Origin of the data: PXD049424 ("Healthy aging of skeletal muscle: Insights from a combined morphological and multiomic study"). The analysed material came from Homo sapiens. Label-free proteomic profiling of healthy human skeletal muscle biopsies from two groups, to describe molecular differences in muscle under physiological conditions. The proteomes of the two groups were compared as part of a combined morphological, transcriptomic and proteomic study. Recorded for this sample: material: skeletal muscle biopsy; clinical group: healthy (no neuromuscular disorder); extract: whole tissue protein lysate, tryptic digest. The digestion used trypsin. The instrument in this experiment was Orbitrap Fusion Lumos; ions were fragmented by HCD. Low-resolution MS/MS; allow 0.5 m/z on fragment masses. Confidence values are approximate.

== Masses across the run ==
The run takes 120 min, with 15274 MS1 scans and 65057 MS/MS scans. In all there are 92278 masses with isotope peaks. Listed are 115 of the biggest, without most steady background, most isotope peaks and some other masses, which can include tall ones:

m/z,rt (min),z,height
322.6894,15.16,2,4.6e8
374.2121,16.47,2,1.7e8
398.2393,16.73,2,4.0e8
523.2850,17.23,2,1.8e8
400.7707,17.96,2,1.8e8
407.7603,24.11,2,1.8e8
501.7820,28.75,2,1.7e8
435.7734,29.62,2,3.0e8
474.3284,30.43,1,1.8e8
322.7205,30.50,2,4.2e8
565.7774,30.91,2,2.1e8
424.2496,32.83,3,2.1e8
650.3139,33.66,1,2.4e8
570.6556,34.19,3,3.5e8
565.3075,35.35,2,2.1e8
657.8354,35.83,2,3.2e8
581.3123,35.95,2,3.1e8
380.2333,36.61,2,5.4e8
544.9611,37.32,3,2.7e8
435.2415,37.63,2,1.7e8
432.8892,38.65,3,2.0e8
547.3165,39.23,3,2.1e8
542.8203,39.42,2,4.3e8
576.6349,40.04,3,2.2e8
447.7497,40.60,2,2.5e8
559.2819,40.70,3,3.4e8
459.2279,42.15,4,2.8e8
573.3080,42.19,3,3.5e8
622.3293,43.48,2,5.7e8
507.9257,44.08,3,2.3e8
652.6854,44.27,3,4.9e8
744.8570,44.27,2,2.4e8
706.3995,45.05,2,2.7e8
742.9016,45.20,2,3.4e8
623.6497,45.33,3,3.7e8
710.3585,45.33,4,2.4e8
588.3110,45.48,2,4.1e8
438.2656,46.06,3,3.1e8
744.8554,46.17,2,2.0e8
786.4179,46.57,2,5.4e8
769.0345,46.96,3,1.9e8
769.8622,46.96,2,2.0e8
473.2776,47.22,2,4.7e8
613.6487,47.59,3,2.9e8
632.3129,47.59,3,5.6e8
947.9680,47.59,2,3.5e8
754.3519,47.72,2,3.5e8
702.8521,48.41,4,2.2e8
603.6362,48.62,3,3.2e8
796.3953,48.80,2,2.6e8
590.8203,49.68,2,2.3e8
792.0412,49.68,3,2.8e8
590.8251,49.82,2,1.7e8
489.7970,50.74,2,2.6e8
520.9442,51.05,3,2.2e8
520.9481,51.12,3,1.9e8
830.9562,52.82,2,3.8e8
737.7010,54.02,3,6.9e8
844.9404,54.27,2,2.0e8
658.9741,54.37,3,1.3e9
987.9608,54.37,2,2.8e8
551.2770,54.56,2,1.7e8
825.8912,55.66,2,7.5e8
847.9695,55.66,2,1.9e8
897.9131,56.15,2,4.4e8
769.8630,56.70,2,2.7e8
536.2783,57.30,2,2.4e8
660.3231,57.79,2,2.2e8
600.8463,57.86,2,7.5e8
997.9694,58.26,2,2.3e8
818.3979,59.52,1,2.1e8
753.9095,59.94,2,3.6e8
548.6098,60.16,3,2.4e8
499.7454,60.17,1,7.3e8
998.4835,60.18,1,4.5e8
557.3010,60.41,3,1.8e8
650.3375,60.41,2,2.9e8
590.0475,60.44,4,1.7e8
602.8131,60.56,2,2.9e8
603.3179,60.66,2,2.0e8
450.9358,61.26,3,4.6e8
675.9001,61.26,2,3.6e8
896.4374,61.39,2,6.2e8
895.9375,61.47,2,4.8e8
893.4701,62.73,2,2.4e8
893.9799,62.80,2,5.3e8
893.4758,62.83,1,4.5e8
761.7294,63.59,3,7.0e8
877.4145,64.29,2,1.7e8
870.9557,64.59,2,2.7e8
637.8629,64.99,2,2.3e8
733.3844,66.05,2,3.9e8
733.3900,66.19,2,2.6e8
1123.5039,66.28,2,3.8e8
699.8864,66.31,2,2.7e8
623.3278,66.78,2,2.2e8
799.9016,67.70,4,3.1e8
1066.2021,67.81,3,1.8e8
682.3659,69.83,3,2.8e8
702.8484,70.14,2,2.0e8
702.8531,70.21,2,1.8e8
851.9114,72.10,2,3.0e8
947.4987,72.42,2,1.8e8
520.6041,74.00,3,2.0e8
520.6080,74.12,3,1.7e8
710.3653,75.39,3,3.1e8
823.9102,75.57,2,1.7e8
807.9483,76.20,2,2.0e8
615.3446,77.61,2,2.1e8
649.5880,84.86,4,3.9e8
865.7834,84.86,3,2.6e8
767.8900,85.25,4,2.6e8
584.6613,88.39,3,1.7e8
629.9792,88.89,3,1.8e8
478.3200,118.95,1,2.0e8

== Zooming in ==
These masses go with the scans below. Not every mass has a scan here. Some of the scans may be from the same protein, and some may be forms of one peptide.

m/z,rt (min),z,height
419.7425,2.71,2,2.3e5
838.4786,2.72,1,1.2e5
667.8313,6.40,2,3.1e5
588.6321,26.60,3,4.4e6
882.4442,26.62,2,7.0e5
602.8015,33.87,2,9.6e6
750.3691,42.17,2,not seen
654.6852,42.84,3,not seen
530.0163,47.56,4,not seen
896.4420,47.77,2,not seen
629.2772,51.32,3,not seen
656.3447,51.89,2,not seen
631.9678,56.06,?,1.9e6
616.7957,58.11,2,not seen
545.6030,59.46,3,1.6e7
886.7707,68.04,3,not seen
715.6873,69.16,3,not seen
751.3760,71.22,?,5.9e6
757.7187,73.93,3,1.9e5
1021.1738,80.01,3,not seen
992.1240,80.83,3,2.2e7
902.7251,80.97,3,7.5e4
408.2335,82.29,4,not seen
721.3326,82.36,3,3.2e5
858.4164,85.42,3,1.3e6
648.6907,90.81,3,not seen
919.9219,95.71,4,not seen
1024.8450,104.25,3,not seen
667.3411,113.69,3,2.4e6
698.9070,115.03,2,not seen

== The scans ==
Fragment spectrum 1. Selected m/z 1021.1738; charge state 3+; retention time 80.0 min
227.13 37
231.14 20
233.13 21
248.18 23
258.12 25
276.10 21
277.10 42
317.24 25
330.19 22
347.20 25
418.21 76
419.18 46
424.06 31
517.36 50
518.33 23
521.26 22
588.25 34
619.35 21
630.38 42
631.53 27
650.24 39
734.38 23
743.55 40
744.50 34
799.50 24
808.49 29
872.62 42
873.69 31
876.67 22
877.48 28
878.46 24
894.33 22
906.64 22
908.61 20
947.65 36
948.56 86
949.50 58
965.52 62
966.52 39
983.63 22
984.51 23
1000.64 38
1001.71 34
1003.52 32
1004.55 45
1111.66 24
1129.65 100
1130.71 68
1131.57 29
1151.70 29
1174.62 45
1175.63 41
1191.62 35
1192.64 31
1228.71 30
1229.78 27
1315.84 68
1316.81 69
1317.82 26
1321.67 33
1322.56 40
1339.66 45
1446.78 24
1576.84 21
What each peak is:
317.24 y3 +GIK
418.21 y4 +T
517.36 y5 +V
630.38 y6 +L
743.55 y7 +I
872.62 y8 +E
1000.64 y9 +Q
1129.65 y10 +E
1228.71 y11 +V
1315.84 y12 +S
276.10 b2 +QF
347.20 b3 +A
894.33 b8
965.52 b9 +A
1191.62 b11 +PE
1322.56 b23 2+
983.63 y9-NH3
1111.66 y10-H2O
258.12 b2-H2O
330.19 b3-NH3
877.48 b8-NH3
1174.62 b11-NH3
248.18 a2
518.33 y5 M+1
1130.71 y10 M+1
1175.63 b11-NH3 M+1
1192.64 b11 M+1
1229.78 y11 M+1
1316.81 y12 M+1
Match: QFAPIHAEAPEFMEM(+15.99)SVEQEILVTGIK as its M+1 isotope
Confidence: 0.85
Runners-up: none of these [0.15]
Source protein: ATP synthase F(1) complex subunit beta, mitochondrial (ATP5F1B, P06576)

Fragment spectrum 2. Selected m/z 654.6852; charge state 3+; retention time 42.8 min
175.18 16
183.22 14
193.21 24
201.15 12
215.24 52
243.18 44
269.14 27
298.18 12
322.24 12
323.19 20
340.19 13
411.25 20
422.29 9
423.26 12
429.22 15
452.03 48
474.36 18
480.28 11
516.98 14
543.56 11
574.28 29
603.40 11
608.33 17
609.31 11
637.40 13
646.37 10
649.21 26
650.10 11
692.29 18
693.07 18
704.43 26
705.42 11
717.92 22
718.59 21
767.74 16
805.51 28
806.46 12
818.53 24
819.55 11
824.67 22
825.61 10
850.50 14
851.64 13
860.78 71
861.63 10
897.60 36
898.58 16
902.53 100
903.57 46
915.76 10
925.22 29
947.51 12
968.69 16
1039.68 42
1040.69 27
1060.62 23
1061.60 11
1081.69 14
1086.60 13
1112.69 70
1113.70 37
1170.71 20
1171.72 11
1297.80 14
What each peak is:
175.18 y1 +R
193.21 y3 2+ +IP
947.51 y8
474.36 y8 2+
1060.62 y9 +L
767.74 y13 2+
925.22 y16 2+ +ADE
429.22 b4
215.24 b4 2+
902.53 b8
452.03 b8 2+
1086.60 b10 +LA
608.33 b11 2+ +E
411.25 b4-H2O
903.57 b8 M+1
1061.60 y9 M+1
Match: IADEGRLFLAEFQSIPR
Confidence: 0.25
Runners-up: none of these [0.75]
Source protein: Receptor-type tyrosine-protein phosphatase C (PTPRC, P08575), if the peptide is right

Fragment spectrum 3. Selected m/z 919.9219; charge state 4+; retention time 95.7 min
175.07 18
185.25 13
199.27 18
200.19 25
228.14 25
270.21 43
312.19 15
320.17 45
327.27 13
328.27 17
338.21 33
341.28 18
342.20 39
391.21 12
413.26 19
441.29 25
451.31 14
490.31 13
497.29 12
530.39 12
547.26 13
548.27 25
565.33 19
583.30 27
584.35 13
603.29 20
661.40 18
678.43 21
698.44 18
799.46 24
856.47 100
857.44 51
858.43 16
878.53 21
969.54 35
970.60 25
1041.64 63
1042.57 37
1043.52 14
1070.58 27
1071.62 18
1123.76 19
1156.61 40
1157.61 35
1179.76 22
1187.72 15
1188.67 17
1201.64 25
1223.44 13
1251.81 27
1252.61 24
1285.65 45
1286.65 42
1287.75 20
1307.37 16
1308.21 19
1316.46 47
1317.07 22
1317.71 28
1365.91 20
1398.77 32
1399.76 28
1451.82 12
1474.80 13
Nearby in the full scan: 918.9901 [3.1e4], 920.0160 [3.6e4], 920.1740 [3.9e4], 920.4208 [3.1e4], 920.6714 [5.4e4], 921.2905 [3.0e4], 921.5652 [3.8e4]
What each peak is:
312.19 y2 +HR
583.30 y5 +SAL
698.44 y6 +D
799.46 y7 +T
856.47 y8 +G
969.54 y9 +I
1070.58 y10 +T
1201.64 y11 +M
1474.80 y14 +GTD
1187.72 y19 2+
1365.91 y23 2+
338.21 b3 +SSY
451.31 b4 +L
565.33 b5 +N
678.43 b6 +I
320.17 b3-H2O
547.26 b5-H2O
548.27 b5-NH3
661.40 b6-NH3
1285.65 b13-H2O
175.07 b2 or y1
1316.46 y22 2+ or y12
584.35 y5 M+1
857.44 y8 M+1
970.60 y9 M+1
1071.62 y10 M+1
1286.65 b13-H2O M+1
Match: SSYLNIVGLVGSIDNDFC(+305.07)GTDMTIGTDSALHR
Confidence: 0.80
Runners-up: none of these [0.20]
Source protein: ATP-dependent 6-phosphofructokinase, muscle type (PFKM, P08237), if the peptide is right

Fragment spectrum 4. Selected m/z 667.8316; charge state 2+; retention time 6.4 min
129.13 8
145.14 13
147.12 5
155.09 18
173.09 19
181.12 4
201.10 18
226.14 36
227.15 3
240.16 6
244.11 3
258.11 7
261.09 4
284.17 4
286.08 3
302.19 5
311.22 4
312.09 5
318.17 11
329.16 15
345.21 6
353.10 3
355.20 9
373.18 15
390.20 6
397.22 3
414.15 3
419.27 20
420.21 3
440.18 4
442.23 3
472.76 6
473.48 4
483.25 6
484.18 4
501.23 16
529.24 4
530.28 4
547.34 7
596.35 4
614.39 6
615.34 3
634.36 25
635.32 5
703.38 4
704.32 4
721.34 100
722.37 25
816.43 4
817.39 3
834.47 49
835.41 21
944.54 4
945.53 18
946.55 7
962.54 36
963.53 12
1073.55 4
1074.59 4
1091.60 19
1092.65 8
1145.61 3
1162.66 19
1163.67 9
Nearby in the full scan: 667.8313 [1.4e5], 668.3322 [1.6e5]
What each peak is:
147.12 y1 +K
261.09 y2 +N
318.17 y3 +G
419.27 y4 +T
547.34 y5 +Q
634.36 y6 +S
721.34 y7 +S
834.47 y8 +I
962.54 y9 +Q
1091.60 y10 +E
1162.66 y11 +A
173.09 b2 +AT
373.18 b4 +AE
501.23 b5 +Q
614.39 b6 +I
129.13 y1-H2O
529.24 y5-H2O
530.28 y5-NH3
703.38 y7-H2O
704.32 y7-NH3
816.43 y8-H2O
944.54 y9-H2O
945.53 y9-NH3
1073.55 y10-H2O
1145.61 y11-NH3
155.09 b2-H2O
226.14 b3-H2O
355.20 b4-H2O
483.25 b5-H2O
596.35 b6-H2O
145.14 a2
345.21 a4
420.21 y4 M+1
615.34 b6 M+1
635.32 y6 M+1
722.37 y7 M+1
835.41 y8 M+1
946.55 y9-NH3 M+1
963.53 y9 M+1
1092.65 y10 M+1
1163.67 y11 M+1
Match: ATAEQISSQTGNK
Confidence: 0.99
Runners-up: none close
Source protein: 2,4-dienoyl-CoA reductase [(3E)-enoyl-CoA-producing], mitochondrial (DECR1, Q16698)

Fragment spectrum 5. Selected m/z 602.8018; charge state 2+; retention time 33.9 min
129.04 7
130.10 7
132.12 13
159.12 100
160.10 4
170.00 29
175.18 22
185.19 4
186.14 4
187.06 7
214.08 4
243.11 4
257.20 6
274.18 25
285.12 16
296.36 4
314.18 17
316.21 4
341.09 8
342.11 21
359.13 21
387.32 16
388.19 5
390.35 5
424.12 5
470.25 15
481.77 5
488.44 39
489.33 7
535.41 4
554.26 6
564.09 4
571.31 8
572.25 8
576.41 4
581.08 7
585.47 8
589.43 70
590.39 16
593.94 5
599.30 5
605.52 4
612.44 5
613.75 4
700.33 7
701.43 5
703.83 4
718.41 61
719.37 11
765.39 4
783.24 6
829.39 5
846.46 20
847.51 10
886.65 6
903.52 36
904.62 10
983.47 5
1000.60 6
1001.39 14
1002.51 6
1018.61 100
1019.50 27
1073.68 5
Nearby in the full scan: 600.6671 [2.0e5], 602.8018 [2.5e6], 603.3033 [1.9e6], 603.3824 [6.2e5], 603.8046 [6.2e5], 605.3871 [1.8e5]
What each peak is:
175.18 y1 +R
387.32 y3 +LV
488.44 y4 +T
589.43 y5 +T
718.41 y6 +E
846.46 y7 +Q
903.52 y8 +G
1018.61 y9 +D
359.13 b3 +WDG
257.20 y2-NH3
571.31 y5-H2O
829.39 y7-NH3
1000.60 y9-H2O
285.12 b2-NH3
341.09 b3-H2O
342.11 b3-NH3
470.25 b4-NH3
599.30 b5-NH3
700.33 b6-NH3
274.18 y2 or a2
593.94 precursor-H2O 2+
388.19 y3 M+1
489.33 y4 M+1
590.39 y5 M+1
719.37 y6 M+1
847.51 y7 M+1
904.62 y8 M+1
1019.50 y9 M+1
Match: WDGQETTLVR
Confidence: 0.99
Runners-up: none close
Source protein: Fatty acid-binding protein, heart (FABP3, P05413)

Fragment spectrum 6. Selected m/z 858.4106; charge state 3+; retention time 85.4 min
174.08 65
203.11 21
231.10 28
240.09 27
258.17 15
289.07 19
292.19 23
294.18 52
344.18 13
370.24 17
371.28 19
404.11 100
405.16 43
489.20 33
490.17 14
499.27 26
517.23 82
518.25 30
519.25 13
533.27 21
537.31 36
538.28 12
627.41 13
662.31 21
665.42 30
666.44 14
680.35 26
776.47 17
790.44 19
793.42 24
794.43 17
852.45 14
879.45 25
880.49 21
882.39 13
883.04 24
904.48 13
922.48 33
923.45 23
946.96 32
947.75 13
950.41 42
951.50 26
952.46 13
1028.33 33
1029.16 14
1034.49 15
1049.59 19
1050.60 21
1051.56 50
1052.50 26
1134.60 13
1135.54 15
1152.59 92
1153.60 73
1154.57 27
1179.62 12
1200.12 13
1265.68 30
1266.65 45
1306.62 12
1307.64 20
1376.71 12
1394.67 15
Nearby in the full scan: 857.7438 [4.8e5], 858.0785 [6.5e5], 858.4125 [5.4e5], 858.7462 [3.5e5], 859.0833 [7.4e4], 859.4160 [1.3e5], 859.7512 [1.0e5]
What each peak is:
294.18 y2 +FK
537.31 y4 +NE
665.42 y5 +K
793.42 y6 +Q
922.48 y7 +E
1152.59 y9 +TE
1265.68 y10 +L
946.96 y16 2+
1028.33 y17 2+ +Y
776.47 y6-NH3
904.48 y7-H2O
1134.60 y9-H2O
1135.54 y9-NH3
1376.71 y11-NH3
1034.49 b9-NH3 or y8-NH3
1051.56 y8 or b9
852.45 precursor-H2O 3+
538.28 y4 M+1
666.44 y5 M+1
923.45 y7 M+1
1153.60 y9 M+1
Match: (+27.99)-M(+15.99)DDIYKAAVEQLTEEQKNEFK
Confidence: 0.75
Runners-up: none of these [0.25]
Source protein: Troponin C, slow skeletal and cardiac muscles (TNNC1, P63316), if the peptide is right

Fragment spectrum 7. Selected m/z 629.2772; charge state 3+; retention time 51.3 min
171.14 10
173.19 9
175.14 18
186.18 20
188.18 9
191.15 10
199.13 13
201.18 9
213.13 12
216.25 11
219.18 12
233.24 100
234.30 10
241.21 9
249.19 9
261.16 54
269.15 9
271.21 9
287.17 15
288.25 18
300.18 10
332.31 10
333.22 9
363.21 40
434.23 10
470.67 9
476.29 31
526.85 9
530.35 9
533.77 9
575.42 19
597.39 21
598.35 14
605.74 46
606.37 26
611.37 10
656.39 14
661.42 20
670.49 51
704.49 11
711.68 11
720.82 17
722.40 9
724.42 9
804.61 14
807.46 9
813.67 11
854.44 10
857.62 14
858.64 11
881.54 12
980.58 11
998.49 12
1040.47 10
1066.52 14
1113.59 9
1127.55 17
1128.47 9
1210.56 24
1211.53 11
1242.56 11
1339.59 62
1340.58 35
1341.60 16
What each peak is:
175.14 y1 +R
363.21 y3 +GM
476.29 y4 +L
575.42 y5 +V
1040.47 y7 +GC(+305.07)
1127.55 y8 +S
1242.56 y9 +D
1339.59 y10 +P
670.49 y10 2+
720.82 y11 2+ +T
813.67 y13 2+ +AN
261.16 b2 +IF
332.31 b3 +A
656.39 b10 2+
661.42 y10-H2O 2+
233.24 a2
288.25 y5 2+ or y2-H2O
1128.47 y8 M+1
1340.58 y10 M+1
Match: IFANTPDSGC(+305.07)VLGMR
Confidence: 0.85
Runners-up: none of these [0.15]
Source protein: ATP-dependent 6-phosphofructokinase, muscle type (PFKM, P08237)

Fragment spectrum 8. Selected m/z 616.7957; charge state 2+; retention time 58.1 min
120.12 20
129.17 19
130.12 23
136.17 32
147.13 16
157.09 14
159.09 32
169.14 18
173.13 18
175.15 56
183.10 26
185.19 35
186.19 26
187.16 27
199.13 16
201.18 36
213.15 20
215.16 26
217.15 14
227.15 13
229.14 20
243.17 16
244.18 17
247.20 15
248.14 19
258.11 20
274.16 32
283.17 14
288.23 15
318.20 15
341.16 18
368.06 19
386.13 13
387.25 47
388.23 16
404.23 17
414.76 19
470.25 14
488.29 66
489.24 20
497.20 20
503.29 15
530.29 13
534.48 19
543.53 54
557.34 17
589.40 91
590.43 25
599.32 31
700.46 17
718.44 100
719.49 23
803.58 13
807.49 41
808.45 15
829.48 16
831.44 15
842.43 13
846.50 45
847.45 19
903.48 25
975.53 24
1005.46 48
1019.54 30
Relative to scan 5, this peptide measures about 27.99 Da heavier. Recurring here: that scan's y1, y3, y4, y5, y6, y7 and y8.
What each peak is:
175.15 y1 +R
274.16 y2 +V
387.25 y3 +L
488.29 y4 +T
589.40 y5 +T
718.44 y6 +E
846.50 y7 +Q
903.48 y8 +G
215.16 b1 +(+27.99)-W
157.09 y1-H2O
700.46 y6-H2O
829.48 y7-NH3
497.20 b4-H2O
187.16 a1
159.09 imm(W)
388.23 y3 M+1
489.24 y4 M+1
590.43 y5 M+1
719.49 y6 M+1
847.45 y7 M+1
Match: (+27.99)-WDGQETTLVR
Confidence: 0.90
Runners-up: none close
Source protein: Fatty acid-binding protein, heart (FABP3, P05413)

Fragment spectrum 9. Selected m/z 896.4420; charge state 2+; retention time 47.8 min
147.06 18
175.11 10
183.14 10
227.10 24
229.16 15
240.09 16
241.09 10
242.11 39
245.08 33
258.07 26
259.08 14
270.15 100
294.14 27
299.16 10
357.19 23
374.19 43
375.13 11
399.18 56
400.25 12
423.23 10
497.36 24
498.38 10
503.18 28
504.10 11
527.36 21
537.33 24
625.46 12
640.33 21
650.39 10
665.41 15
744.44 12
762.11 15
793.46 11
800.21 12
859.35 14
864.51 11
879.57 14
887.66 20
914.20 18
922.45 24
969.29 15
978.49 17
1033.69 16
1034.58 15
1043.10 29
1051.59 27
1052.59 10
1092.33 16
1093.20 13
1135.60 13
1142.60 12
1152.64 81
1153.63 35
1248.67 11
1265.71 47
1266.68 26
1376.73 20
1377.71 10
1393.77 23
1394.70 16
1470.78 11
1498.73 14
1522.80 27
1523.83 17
What each peak is:
147.06 y1 +K
294.14 y2 +F
423.23 y3 +E
537.33 y4 +N
665.41 y5 +K
793.46 y6 +Q
922.45 y7 +E
1051.59 y8 +E
1152.64 y9 +T
1265.71 y10 +L
1393.77 y11 +Q
1522.80 y12 +E
762.11 y12 2+
270.15 b3 +(+27.99)-AAV
399.18 b4 +E
527.36 b5 +Q
640.33 b6 +L
1498.73 b13
1135.60 y9-NH3
1248.67 y10-NH3
1376.73 y11-NH3
242.11 a3
1470.78 a13
887.66 precursor-H2O 2+
400.25 b4 M+1
1052.59 y8 M+1
1153.63 y9 M+1
1266.68 y10 M+1
1377.71 y11-NH3 M+1
1394.70 y11 M+1
1523.83 y12 M+1
Match: (+27.99)-AAVEQLTEEQKNEFK
Confidence: 0.90
Runners-up: none close
Source protein: Troponin C, slow skeletal and cardiac muscles (TNNC1, P63316)

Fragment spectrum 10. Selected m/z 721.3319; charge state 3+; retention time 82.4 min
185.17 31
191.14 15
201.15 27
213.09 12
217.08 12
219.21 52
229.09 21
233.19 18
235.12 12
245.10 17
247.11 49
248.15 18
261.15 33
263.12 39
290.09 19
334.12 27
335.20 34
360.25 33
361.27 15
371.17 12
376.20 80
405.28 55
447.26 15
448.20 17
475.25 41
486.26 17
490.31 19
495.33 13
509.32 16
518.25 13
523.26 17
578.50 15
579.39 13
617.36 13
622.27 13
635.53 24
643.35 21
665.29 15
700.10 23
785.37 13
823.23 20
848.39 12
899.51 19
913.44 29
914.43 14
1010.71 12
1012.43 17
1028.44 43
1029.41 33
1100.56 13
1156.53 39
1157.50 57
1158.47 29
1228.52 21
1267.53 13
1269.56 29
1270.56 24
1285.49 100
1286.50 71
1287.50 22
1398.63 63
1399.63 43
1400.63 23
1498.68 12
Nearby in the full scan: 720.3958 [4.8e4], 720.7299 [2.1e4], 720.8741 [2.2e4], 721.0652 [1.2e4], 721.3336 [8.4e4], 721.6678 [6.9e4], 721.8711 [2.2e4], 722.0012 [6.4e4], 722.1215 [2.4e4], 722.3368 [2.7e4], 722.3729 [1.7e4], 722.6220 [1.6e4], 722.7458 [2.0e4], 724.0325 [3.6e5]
What each peak is:
248.15 y2 +TK
335.20 y3 +S
448.20 y4 +I
913.44 y6 +GC(+305.07)
1028.44 y7 +D
1157.50 y8 +E
1228.52 y9 +A
1285.49 y10 +G
643.35 y10 2+
1398.63 y11 +L
700.10 y11 2+
823.23 y13 2+ +FV
1010.71 y16 2+ +FDI
290.09 b3 +AAF
405.28 b4 +D
518.25 b5 +I
665.29 b6 +F
1267.53 y10-H2O
490.31 a5
1029.41 y7 M+1
1158.47 y8 M+1
1286.50 y10 M+1
1399.63 y11 M+1
Match: AAFDIFVLGAEDGC(+305.07)ISTK
Confidence: 0.85
Runners-up: none of these [0.15]
Source protein: Troponin C, slow skeletal and cardiac muscles (TNNC1, P63316)

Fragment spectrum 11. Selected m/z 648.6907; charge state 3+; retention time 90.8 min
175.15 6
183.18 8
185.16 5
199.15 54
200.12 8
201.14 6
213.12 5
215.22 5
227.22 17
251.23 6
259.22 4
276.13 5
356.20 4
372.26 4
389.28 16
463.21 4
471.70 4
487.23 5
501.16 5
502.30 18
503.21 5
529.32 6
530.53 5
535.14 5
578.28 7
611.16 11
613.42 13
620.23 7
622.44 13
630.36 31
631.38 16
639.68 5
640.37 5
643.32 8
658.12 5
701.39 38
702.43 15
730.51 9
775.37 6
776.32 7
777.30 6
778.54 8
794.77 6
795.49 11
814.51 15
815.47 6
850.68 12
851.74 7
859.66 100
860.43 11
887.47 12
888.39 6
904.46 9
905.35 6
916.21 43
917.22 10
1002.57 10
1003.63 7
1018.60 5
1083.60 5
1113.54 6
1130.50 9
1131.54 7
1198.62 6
What each peak is:
389.28 y3 +Q(+0.98)LK
259.22 y4 2+ +Q
630.36 y5 +L
1002.57 y8 +LC(+57.02)V
1130.50 y9 +Q
916.21 y15 2+
611.16 y15 3+
814.51 b7
471.70 b8 2+ +Q
778.54 b13 2+
372.26 y3-NH3
613.42 y5-NH3
1198.62 b10-NH3
631.38 y5 M+1
815.47 b7 M+1
1003.63 y8 M+1
1131.54 y9 M+1
Match: LEADEKKQLC(+57.02)VLQQ(+0.98)LK
Confidence: 0.50
Runners-up: ILTLRGC(+57.02)QLGDAGTVTLR [0.05]; none of these [0.45]
Source protein: Centromere protein F (CENPF, P49454), if the peptide is right

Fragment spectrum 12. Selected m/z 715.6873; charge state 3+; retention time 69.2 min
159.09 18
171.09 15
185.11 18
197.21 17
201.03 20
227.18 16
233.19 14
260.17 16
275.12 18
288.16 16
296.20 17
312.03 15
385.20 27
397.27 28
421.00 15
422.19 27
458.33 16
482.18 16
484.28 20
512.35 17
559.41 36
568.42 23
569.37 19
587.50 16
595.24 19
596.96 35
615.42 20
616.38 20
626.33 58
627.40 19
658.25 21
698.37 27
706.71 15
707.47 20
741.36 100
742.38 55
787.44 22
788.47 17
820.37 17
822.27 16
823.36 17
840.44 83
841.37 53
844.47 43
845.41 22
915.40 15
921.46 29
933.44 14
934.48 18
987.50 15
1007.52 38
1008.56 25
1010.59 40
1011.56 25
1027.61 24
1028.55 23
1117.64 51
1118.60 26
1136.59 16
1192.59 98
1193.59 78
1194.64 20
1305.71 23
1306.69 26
What each peak is:
260.17 y2 +IK
397.27 y3 +H
512.35 y4 +D
569.37 y5 +G
626.33 y6 +G
741.36 y7 +D
840.44 y8 +V
1010.59 y10 +GL
275.12 b2 +(+27.99)-VF
422.19 b3 +F
658.25 b5 +VH
787.44 b6 +E
844.47 b7 +G
1007.52 b8 +Y
568.42 b9 2+ +Q
1192.59 b10 +G
596.96 b10 2+
1305.71 b11 +L
559.41 b9-H2O 2+
934.48 b17-H2O 2+
627.40 y6 M+1
742.38 y7 M+1
841.37 y8 M+1
845.41 b7 M+1
1008.56 b8 M+1
1011.56 y10 M+1
1193.59 b10 M+1
Match: (+27.99)-VFFVHEGYQGLVDGGDHIK
Confidence: 0.85
Runners-up: none of these [0.15]
Source protein: ATP-dependent 6-phosphofructokinase, muscle type (PFKM, P08237)

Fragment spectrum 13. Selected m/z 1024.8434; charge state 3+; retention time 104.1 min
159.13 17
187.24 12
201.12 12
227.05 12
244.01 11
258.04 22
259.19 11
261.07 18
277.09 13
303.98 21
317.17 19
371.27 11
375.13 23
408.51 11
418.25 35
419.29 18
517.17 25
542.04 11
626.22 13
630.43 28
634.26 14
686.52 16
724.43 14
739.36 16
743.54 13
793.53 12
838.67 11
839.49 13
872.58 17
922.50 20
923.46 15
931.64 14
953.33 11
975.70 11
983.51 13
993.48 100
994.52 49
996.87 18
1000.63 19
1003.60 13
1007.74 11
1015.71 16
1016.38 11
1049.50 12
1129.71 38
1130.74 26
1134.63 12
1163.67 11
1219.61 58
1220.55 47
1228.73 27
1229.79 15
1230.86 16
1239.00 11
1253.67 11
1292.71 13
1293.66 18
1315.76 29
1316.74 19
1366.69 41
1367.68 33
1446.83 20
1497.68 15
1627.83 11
What each peak is:
317.17 y3 +GIK
159.13 y3 2+
418.25 y4 +T
630.43 y6 +LV
743.54 y7 +I
872.58 y8 +E
1000.63 y9 +Q
1129.71 y10 +E
1228.73 y11 +V
1315.76 y12 +S
1446.83 y13 +M
375.13 b3 +(+27.99)-QFA
793.53 b7
922.50 b8 +E
993.48 b9 +A
1219.61 b11 +PE
1366.69 b12 +F
1497.68 b13 +M
923.46 b8 M+1
994.52 b9 M+1
1130.74 y10 M+1
1220.55 b11 M+1
1229.79 y11 M+1
1316.74 y12 M+1
1367.68 b12 M+1
Match: (+27.99)-QFAPIHAEAPEFMEMSVEQEILVTGIK
Confidence: 0.90
Runners-up: none close
Source protein: ATP synthase F(1) complex subunit beta, mitochondrial (ATP5F1B, P06576)

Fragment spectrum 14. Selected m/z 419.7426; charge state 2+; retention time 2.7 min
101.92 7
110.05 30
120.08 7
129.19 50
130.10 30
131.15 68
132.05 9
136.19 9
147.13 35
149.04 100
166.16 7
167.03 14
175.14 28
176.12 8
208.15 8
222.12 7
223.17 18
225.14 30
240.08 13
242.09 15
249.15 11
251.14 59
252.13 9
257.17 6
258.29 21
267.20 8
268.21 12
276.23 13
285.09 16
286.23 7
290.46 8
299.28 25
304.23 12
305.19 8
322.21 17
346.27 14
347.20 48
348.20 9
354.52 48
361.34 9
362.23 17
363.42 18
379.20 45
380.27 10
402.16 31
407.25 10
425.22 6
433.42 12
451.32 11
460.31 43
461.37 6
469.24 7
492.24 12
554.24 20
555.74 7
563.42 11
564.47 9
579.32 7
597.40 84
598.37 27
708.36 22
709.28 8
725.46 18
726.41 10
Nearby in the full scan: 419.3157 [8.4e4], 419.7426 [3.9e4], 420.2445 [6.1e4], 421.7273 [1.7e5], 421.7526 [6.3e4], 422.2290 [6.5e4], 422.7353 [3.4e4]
What each peak is:
147.13 y1 +K
276.23 y2 +E
347.20 y3 +A
460.31 y4 +L
597.40 y5 +H
299.28 y5 2+
725.46 y6 +Q
363.42 y6 2+
242.09 b2 +LQ
379.20 b3 +H
492.24 b4 +L
563.42 b5 +A
129.19 y1-H2O
579.32 y5-H2O
708.36 y6-NH3
225.14 b2-NH3
362.23 b3-NH3
110.05 imm(H)
380.27 b3 M+1
461.37 y4 M+1
598.37 y5 M+1
709.28 y6-NH3 M+1
726.41 y6 M+1
Match: LQHLAEK
Confidence: 0.90
Runners-up: none close

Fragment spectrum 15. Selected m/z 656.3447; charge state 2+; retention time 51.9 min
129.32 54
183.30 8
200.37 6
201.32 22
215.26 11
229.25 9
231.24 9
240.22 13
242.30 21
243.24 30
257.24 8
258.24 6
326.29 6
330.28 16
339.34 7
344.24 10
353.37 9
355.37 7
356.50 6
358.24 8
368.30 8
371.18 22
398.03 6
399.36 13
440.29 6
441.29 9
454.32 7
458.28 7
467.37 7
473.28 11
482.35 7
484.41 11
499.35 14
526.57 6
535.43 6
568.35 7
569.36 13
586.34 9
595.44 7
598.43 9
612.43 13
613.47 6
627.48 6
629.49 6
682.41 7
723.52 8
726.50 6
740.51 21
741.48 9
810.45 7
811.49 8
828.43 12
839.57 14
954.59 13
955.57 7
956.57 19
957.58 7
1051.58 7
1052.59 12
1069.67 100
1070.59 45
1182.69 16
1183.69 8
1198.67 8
What each peak is:
828.43 y7
1069.67 y9 +QL
535.43 y9 2+
1198.67 y10 +E
243.24 b2 +IE
371.18 b3 +Q
484.41 b4 +L
612.43 b5 +K
1052.59 b9
129.32 y1-H2O
242.30 y2-H2O
682.41 y6-H2O
810.45 y7-H2O
811.49 y7-NH3
1051.58 y9-H2O
353.37 b3-H2O
467.37 b4-NH3
595.44 b5-NH3
215.26 a2
613.47 b5 M+1
1070.59 y9 M+1
Match: IEQLKTTSC(+47.98)LK
Confidence: 0.80
Runners-up: none of these [0.20]
Source protein: Sacsin (SACS, Q9NZJ4), if the peptide is right

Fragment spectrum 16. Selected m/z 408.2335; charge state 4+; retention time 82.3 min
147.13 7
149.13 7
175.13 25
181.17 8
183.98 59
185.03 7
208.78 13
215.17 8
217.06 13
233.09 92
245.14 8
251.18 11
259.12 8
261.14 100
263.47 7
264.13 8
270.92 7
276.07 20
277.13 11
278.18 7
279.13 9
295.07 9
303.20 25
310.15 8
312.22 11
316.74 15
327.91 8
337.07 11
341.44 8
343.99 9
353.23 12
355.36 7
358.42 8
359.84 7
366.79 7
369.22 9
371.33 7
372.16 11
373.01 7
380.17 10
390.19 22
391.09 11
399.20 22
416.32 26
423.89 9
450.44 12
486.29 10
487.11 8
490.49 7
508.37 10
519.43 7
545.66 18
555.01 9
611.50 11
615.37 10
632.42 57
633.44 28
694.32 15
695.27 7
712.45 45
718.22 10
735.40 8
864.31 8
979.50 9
What each peak is: none made
Match: unidentified

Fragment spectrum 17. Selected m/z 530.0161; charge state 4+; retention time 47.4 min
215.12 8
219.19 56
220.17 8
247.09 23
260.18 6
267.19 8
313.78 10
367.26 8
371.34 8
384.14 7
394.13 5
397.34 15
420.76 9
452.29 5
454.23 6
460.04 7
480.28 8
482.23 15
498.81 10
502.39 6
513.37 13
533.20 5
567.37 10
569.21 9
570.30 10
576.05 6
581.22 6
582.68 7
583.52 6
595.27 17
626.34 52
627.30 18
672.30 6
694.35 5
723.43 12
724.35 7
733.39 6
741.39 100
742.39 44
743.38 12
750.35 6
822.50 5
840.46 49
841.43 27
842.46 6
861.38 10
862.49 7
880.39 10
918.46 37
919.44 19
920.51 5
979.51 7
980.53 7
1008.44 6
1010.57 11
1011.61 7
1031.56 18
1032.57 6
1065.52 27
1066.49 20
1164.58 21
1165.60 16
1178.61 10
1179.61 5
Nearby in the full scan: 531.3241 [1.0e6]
Relative to scan 12, this peptide measures about 28.00 Da lighter. Recurring here: scan 12's y2, y3, y5, y6, y7, y8 and y10. Moved by the same mass: scan 12's b2 to 247.09, b3 to 394.13, b8 to 979.51, b10 to 1164.58.
What each peak is:
260.18 y2 +IK
397.34 y3 +H
569.21 y5 +GD
626.34 y6 +G
313.78 y6 2+
741.39 y7 +D
840.46 y8 +V
420.76 y8 2+
1010.57 y10 +GL
247.09 b2 +VF
394.13 b3 +F
979.51 b8
1164.58 b10 +QG
861.38 b16 2+
723.43 y7-H2O
822.50 y8-H2O
219.19 a2
371.34 y7 2+ or b6-H2O 2+
627.30 y6 M+1
742.39 y7 M+1
841.43 y8 M+1
1011.61 y10 M+1
1165.60 b10 M+1
Match: VFFVHEGYQGLVDGGDHIK
Confidence: 0.99
Runners-up: none close
Source protein: ATP-dependent 6-phosphofructokinase, muscle type (PFKM, P08237)

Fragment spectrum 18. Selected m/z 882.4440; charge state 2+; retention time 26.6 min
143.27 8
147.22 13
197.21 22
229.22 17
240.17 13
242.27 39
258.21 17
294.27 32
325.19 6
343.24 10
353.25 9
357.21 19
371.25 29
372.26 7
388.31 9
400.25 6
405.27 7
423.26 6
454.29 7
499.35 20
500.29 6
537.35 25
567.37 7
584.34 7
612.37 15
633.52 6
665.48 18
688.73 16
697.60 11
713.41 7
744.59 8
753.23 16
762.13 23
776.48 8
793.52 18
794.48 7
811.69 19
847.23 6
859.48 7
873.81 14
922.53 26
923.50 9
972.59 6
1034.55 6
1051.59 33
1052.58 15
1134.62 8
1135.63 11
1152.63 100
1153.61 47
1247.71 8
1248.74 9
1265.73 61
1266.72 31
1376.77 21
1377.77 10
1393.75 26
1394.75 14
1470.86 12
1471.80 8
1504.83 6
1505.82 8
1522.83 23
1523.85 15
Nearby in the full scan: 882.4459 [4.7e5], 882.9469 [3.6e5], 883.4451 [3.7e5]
Relative to scan 9, this peptide measures about 28.00 Da lighter. Recurring here: that scan's y6, y7, y8, y9, y10, y11, y12 and y12 2+. Moved by the same mass: that scan's b3 to 242.27, b4 to 371.25, b5 to 499.35, b6 to 612.37, b13 to 1470.86.
What each peak is:
147.22 y1 +K
294.27 y2 +F
423.26 y3 +E
537.35 y4 +N
665.48 y5 +K
793.52 y6 +Q
922.53 y7 +E
1051.59 y8 +E
1152.63 y9 +T
1265.73 y10 +L
633.52 y10 2+
1393.75 y11 +Q
697.60 y11 2+
1522.83 y12 +E
762.13 y12 2+
811.69 y13 2+ +V
847.23 y14 2+ +A
143.27 b2 +AA
242.27 b3 +V
371.25 b4 +E
499.35 b5 +Q
612.37 b6 +L
713.41 b7 +T
1470.86 b13
405.27 y3-H2O
776.48 y6-NH3
1034.55 y8-NH3
1134.62 y9-H2O
1135.63 y9-NH3
1247.71 y10-H2O
1248.74 y10-NH3
1376.77 y11-NH3
1504.83 y12-H2O
1505.82 y12-NH3
353.25 b4-H2O
343.24 a4
584.34 a6
873.81 precursor-H2O 2+
372.26 b4 M+1
500.29 b5 M+1
794.48 y6 M+1
923.50 y7 M+1
1052.58 y8 M+1
1153.61 y9 M+1
1266.72 y10 M+1
1377.77 y11-NH3 M+1
1394.75 y11 M+1
1471.80 b13 M+1
1523.85 y12 M+1
Match: AAVEQLTEEQKNEFK
Confidence: 0.99
Runners-up: none close
Source protein: Troponin C, slow skeletal and cardiac muscles (TNNC1, P63316)

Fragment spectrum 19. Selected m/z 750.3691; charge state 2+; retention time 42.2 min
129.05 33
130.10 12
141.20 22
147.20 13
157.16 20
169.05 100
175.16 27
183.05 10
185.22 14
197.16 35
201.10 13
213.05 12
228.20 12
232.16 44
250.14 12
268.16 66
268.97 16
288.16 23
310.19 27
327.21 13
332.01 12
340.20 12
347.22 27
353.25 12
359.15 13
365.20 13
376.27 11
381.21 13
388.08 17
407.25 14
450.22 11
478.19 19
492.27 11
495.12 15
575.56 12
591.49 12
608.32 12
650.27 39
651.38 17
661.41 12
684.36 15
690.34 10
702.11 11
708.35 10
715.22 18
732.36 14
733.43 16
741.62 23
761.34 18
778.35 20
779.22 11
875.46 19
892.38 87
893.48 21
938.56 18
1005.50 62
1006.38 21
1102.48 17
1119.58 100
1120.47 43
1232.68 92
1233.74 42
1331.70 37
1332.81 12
What each peak is:
175.16 y1 +R
232.16 y2 +G
347.22 y3 +N(+0.98)
650.27 y6 +GMD
778.35 y7 +Q
892.38 y8 +N
1005.50 y9 +L
1119.58 y10 +N
1232.68 y11 +L
1331.70 y12 +V
169.05 b2 +AP
268.16 b3 +V
381.21 b4 +L
608.32 b6 +NL
157.16 y1-H2O
761.34 y7-NH3
1102.48 y10-NH3
250.14 b3-H2O
591.49 b6-NH3
141.20 a2
353.25 a4
741.62 precursor-H2O 2+
651.38 y6 M+1
779.22 y7 M+1
893.48 y8 M+1
1006.38 y9 M+1
1120.47 y10 M+1
1233.74 y11 M+1
1332.81 y12 M+1
Match: APVLNLNQGMDN(+0.98)GR
Confidence: 0.99
Runners-up: none close
Source protein: Starch-binding domain-containing protein 1 (STBD1, O95210)

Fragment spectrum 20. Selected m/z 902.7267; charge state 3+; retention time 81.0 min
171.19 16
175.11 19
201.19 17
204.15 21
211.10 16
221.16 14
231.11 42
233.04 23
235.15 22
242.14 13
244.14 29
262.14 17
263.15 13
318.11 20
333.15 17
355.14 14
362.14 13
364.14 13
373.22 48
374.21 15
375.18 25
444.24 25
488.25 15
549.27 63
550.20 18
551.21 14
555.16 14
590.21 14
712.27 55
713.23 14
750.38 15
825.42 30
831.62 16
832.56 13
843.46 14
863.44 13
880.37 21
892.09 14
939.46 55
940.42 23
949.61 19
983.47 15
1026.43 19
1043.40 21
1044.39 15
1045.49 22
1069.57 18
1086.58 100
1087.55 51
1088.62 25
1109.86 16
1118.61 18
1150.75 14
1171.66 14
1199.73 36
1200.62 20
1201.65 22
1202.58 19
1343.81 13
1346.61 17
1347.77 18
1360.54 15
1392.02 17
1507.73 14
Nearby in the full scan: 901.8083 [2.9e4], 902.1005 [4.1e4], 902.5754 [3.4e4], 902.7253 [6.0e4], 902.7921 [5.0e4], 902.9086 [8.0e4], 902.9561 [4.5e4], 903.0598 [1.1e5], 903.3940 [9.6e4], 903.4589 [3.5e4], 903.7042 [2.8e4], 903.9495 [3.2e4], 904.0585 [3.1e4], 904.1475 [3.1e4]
What each peak is:
204.15 y2 +GK
333.15 y3 +E
549.27 y5 +SE
712.27 y6 +Y
825.42 y7 +L
939.46 y8 +N
1086.58 y9 +F
1199.73 y10 +I
1346.61 y11 +F
244.14 b2 +NE
262.14 b4 2+ +KC(+47.98)
880.37 b7 +NEN
1043.40 b8 +Y
1360.54 b11 +TTD
1507.73 b12 +F
444.24 y4-H2O
355.14 b3-NH3
1026.43 b8-NH3 or y17-H2O 2+
550.20 y5 M+1
713.23 y6 M+1
940.42 y8 M+1
1044.39 b8 M+1
1087.55 y9 M+1
1200.62 y10 M+1
Match: NEKC(+47.98)NENYTTDFIFNLYSEEGK
Confidence: 0.85
Runners-up: none of these [0.15]
Source protein: ATP-dependent 6-phosphofructokinase, muscle type (PFKM, P08237)

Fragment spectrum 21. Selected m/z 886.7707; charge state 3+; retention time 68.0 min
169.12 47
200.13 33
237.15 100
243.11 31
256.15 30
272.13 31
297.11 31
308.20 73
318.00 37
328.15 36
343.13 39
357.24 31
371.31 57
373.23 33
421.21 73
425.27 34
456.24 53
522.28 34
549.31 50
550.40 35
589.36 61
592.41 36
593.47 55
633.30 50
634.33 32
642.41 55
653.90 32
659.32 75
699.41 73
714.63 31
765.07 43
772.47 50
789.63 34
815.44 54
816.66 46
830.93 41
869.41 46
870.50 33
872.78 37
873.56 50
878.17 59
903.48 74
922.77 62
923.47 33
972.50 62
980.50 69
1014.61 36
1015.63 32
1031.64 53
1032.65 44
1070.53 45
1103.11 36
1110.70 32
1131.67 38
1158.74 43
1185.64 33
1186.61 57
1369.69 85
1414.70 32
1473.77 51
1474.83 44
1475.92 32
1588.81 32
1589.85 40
What each peak is:
373.23 y3 +LIK
589.36 y5 +SE
903.48 y8 +NTV
1031.64 y9 +Q
1473.77 y13
1588.81 y14 +D
922.77 y16 2+ +VR
653.90 y17 3+ +D
237.15 b2 +VH
308.20 b3 +A
421.21 b4 +I
549.31 b5 +Q
815.44 b7 +C(+47.98)D
1070.53 b9 +VR
1185.64 b10 +D
593.47 b10 2+
699.41 b12 2+ +PD
765.07 b13 2+ +M
1032.65 y9 M+1
1474.83 y13 M+1
Match: VHAIQC(+47.98)DVRDPDMVQNTVSELIK
Confidence: 0.85
Runners-up: none of these [0.15]
Source protein: 2,4-dienoyl-CoA reductase [(3E)-enoyl-CoA-producing], mitochondrial (DECR1, Q16698)

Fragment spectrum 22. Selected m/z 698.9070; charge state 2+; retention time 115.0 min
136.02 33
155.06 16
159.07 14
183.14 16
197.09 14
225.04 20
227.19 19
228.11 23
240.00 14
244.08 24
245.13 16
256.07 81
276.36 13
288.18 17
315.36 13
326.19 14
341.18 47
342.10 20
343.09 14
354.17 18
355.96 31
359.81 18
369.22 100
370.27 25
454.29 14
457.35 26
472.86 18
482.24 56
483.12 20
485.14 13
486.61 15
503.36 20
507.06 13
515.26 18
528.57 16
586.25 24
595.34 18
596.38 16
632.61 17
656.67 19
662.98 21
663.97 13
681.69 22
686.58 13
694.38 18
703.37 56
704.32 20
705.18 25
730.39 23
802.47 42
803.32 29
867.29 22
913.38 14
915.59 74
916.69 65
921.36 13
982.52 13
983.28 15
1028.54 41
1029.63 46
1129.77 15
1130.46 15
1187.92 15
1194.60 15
What each peak is:
503.36 y5
703.37 y7 +AE
802.47 y8 +V
915.59 y9 +I
1028.54 y10 +I
256.07 b2 +(+27.99)-LN
369.22 b3 +I
482.24 b4 +I
595.34 b5 +I
694.38 b6 +V
244.08 y2-H2O
228.11 a2
341.18 a3
454.29 a4
370.27 b3 M+1
483.12 b4 M+1
704.32 y7 M+1
Match: (+27.99)-LNIIIVAEGAIDK
Confidence: 0.90
Runners-up: none close
Source protein: ATP-dependent 6-phosphofructokinase, muscle type (PFKM, P08237)

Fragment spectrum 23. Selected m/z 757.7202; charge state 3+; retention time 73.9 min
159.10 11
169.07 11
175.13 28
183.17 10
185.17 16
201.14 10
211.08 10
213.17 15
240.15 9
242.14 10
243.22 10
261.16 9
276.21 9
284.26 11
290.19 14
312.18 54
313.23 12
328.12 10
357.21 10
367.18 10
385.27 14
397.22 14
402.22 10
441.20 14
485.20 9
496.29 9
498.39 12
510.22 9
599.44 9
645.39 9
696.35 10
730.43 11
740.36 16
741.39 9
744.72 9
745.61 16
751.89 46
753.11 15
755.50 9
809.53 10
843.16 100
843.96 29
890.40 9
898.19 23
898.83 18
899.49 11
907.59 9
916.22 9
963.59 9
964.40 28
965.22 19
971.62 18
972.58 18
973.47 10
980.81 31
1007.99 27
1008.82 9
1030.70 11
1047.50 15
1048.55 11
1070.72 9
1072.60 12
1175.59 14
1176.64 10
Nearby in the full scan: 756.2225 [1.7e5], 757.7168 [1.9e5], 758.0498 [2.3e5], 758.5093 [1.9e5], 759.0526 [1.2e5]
What each peak is:
175.13 y1 +R
441.20 y3 +EH
1047.50 y8
1175.59 y9 +K
843.16 y14 2+
213.17 b2 +(+27.99)-AL
916.22 b16 2+
185.17 a2
284.26 a3
755.50 a7
312.18 y2 or b3
971.62 b17-H2O 2+ or y16-H2O 2+
980.81 y16 2+ or b17 2+
751.89 precursor-H2O 3+
1048.55 y8 M+1
1176.64 y9 M+1
Match: (+27.99)-ALVFQPVAELKDQTDFEHR
Confidence: 0.55
Runners-up: none of these [0.45]
Source protein: ATP-dependent 6-phosphofructokinase, muscle type (PFKM, P08237), if the peptide is right

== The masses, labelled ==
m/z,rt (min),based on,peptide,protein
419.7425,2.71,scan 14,LQHLAEK,-
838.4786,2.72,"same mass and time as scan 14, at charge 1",LQHLAEK,-
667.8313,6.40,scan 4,ATAEQISSQTGNK,DECR1
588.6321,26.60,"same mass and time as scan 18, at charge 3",AAVEQLTEEQKNEFK,TNNC1
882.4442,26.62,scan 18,AAVEQLTEEQKNEFK,TNNC1
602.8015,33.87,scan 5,WDGQETTLVR,FABP3
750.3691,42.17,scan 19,APVLNLNQGMDN(+0.98)GR,STBD1
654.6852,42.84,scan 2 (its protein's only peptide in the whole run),IADEGRLFLAEFQSIPR (only a guess),"PTPRC, if the peptide is right (rests on one peptide)"
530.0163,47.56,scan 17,VFFVHEGYQGLVDGGDHIK,PFKM
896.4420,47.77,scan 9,(+27.99)-AAVEQLTEEQKNEFK,TNNC1
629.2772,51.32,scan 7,IFANTPDSGC(+305.07)VLGMR,PFKM
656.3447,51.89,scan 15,IEQLKTTSC(+47.98)LK (uncertain),"SACS, if the peptide is right"
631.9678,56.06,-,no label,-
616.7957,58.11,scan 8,(+27.99)-WDGQETTLVR,FABP3
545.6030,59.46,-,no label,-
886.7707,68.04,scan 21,VHAIQC(+47.98)DVRDPDMVQNTVSELIK,DECR1
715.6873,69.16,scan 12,(+27.99)-VFFVHEGYQGLVDGGDHIK,PFKM
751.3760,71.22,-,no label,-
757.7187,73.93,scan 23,(+27.99)-ALVFQPVAELKDQTDFEHR (uncertain),"PFKM, if the peptide is right"
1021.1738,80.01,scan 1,QFAPIHAEAPEFMEM(+15.99)SVEQEILVTGIK as its M+1 isotope,ATP5F1B
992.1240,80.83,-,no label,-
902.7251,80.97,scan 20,NEKC(+47.98)NENYTTDFIFNLYSEEGK,PFKM
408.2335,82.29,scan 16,no label,-
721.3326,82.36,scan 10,AAFDIFVLGAEDGC(+305.07)ISTK,TNNC1
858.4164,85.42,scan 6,(+27.99)-M(+15.99)DDIYKAAVEQLTEEQKNEFK (uncertain),"TNNC1, if the peptide is right"
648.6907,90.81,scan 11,LEADEKKQLC(+57.02)VLQQ(+0.98)LK (only a guess),"CENPF, if the peptide is right"
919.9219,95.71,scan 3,SSYLNIVGLVGSIDNDFC(+305.07)GTDMTIGTDSALHR (uncertain),"PFKM, if the peptide is right"
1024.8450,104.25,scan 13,(+27.99)-QFAPIHAEAPEFMEMSVEQEILVTGIK,ATP5F1B
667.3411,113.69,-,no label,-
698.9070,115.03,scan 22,(+27.99)-LNIIIVAEGAIDK,PFKM

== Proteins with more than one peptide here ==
- Scans 4 and 21: 2 peptides of 2,4-dienoyl-CoA reductase [(3E)-enoyl-CoA-producing], mitochondrial (DECR1, Q16698). These scans cover residues 98-133 of its 335 residues.
- Scans 7, 12, 17, 20 and 22: 4 peptides of ATP-dependent 6-phosphofructokinase, muscle type (PFKM, P08237). These scans cover residues 48-66, 257-269, 628-649 and 700-714 of its 780 residues. Scans 3 and 23 may belong here too.
- Scans 9, 10 and 18: 2 peptides of Troponin C, slow skeletal and cardiac muscles (TNNC1, P63316). These scans cover residues 7-39 of its 161 residues. Scan 6 may belong here too.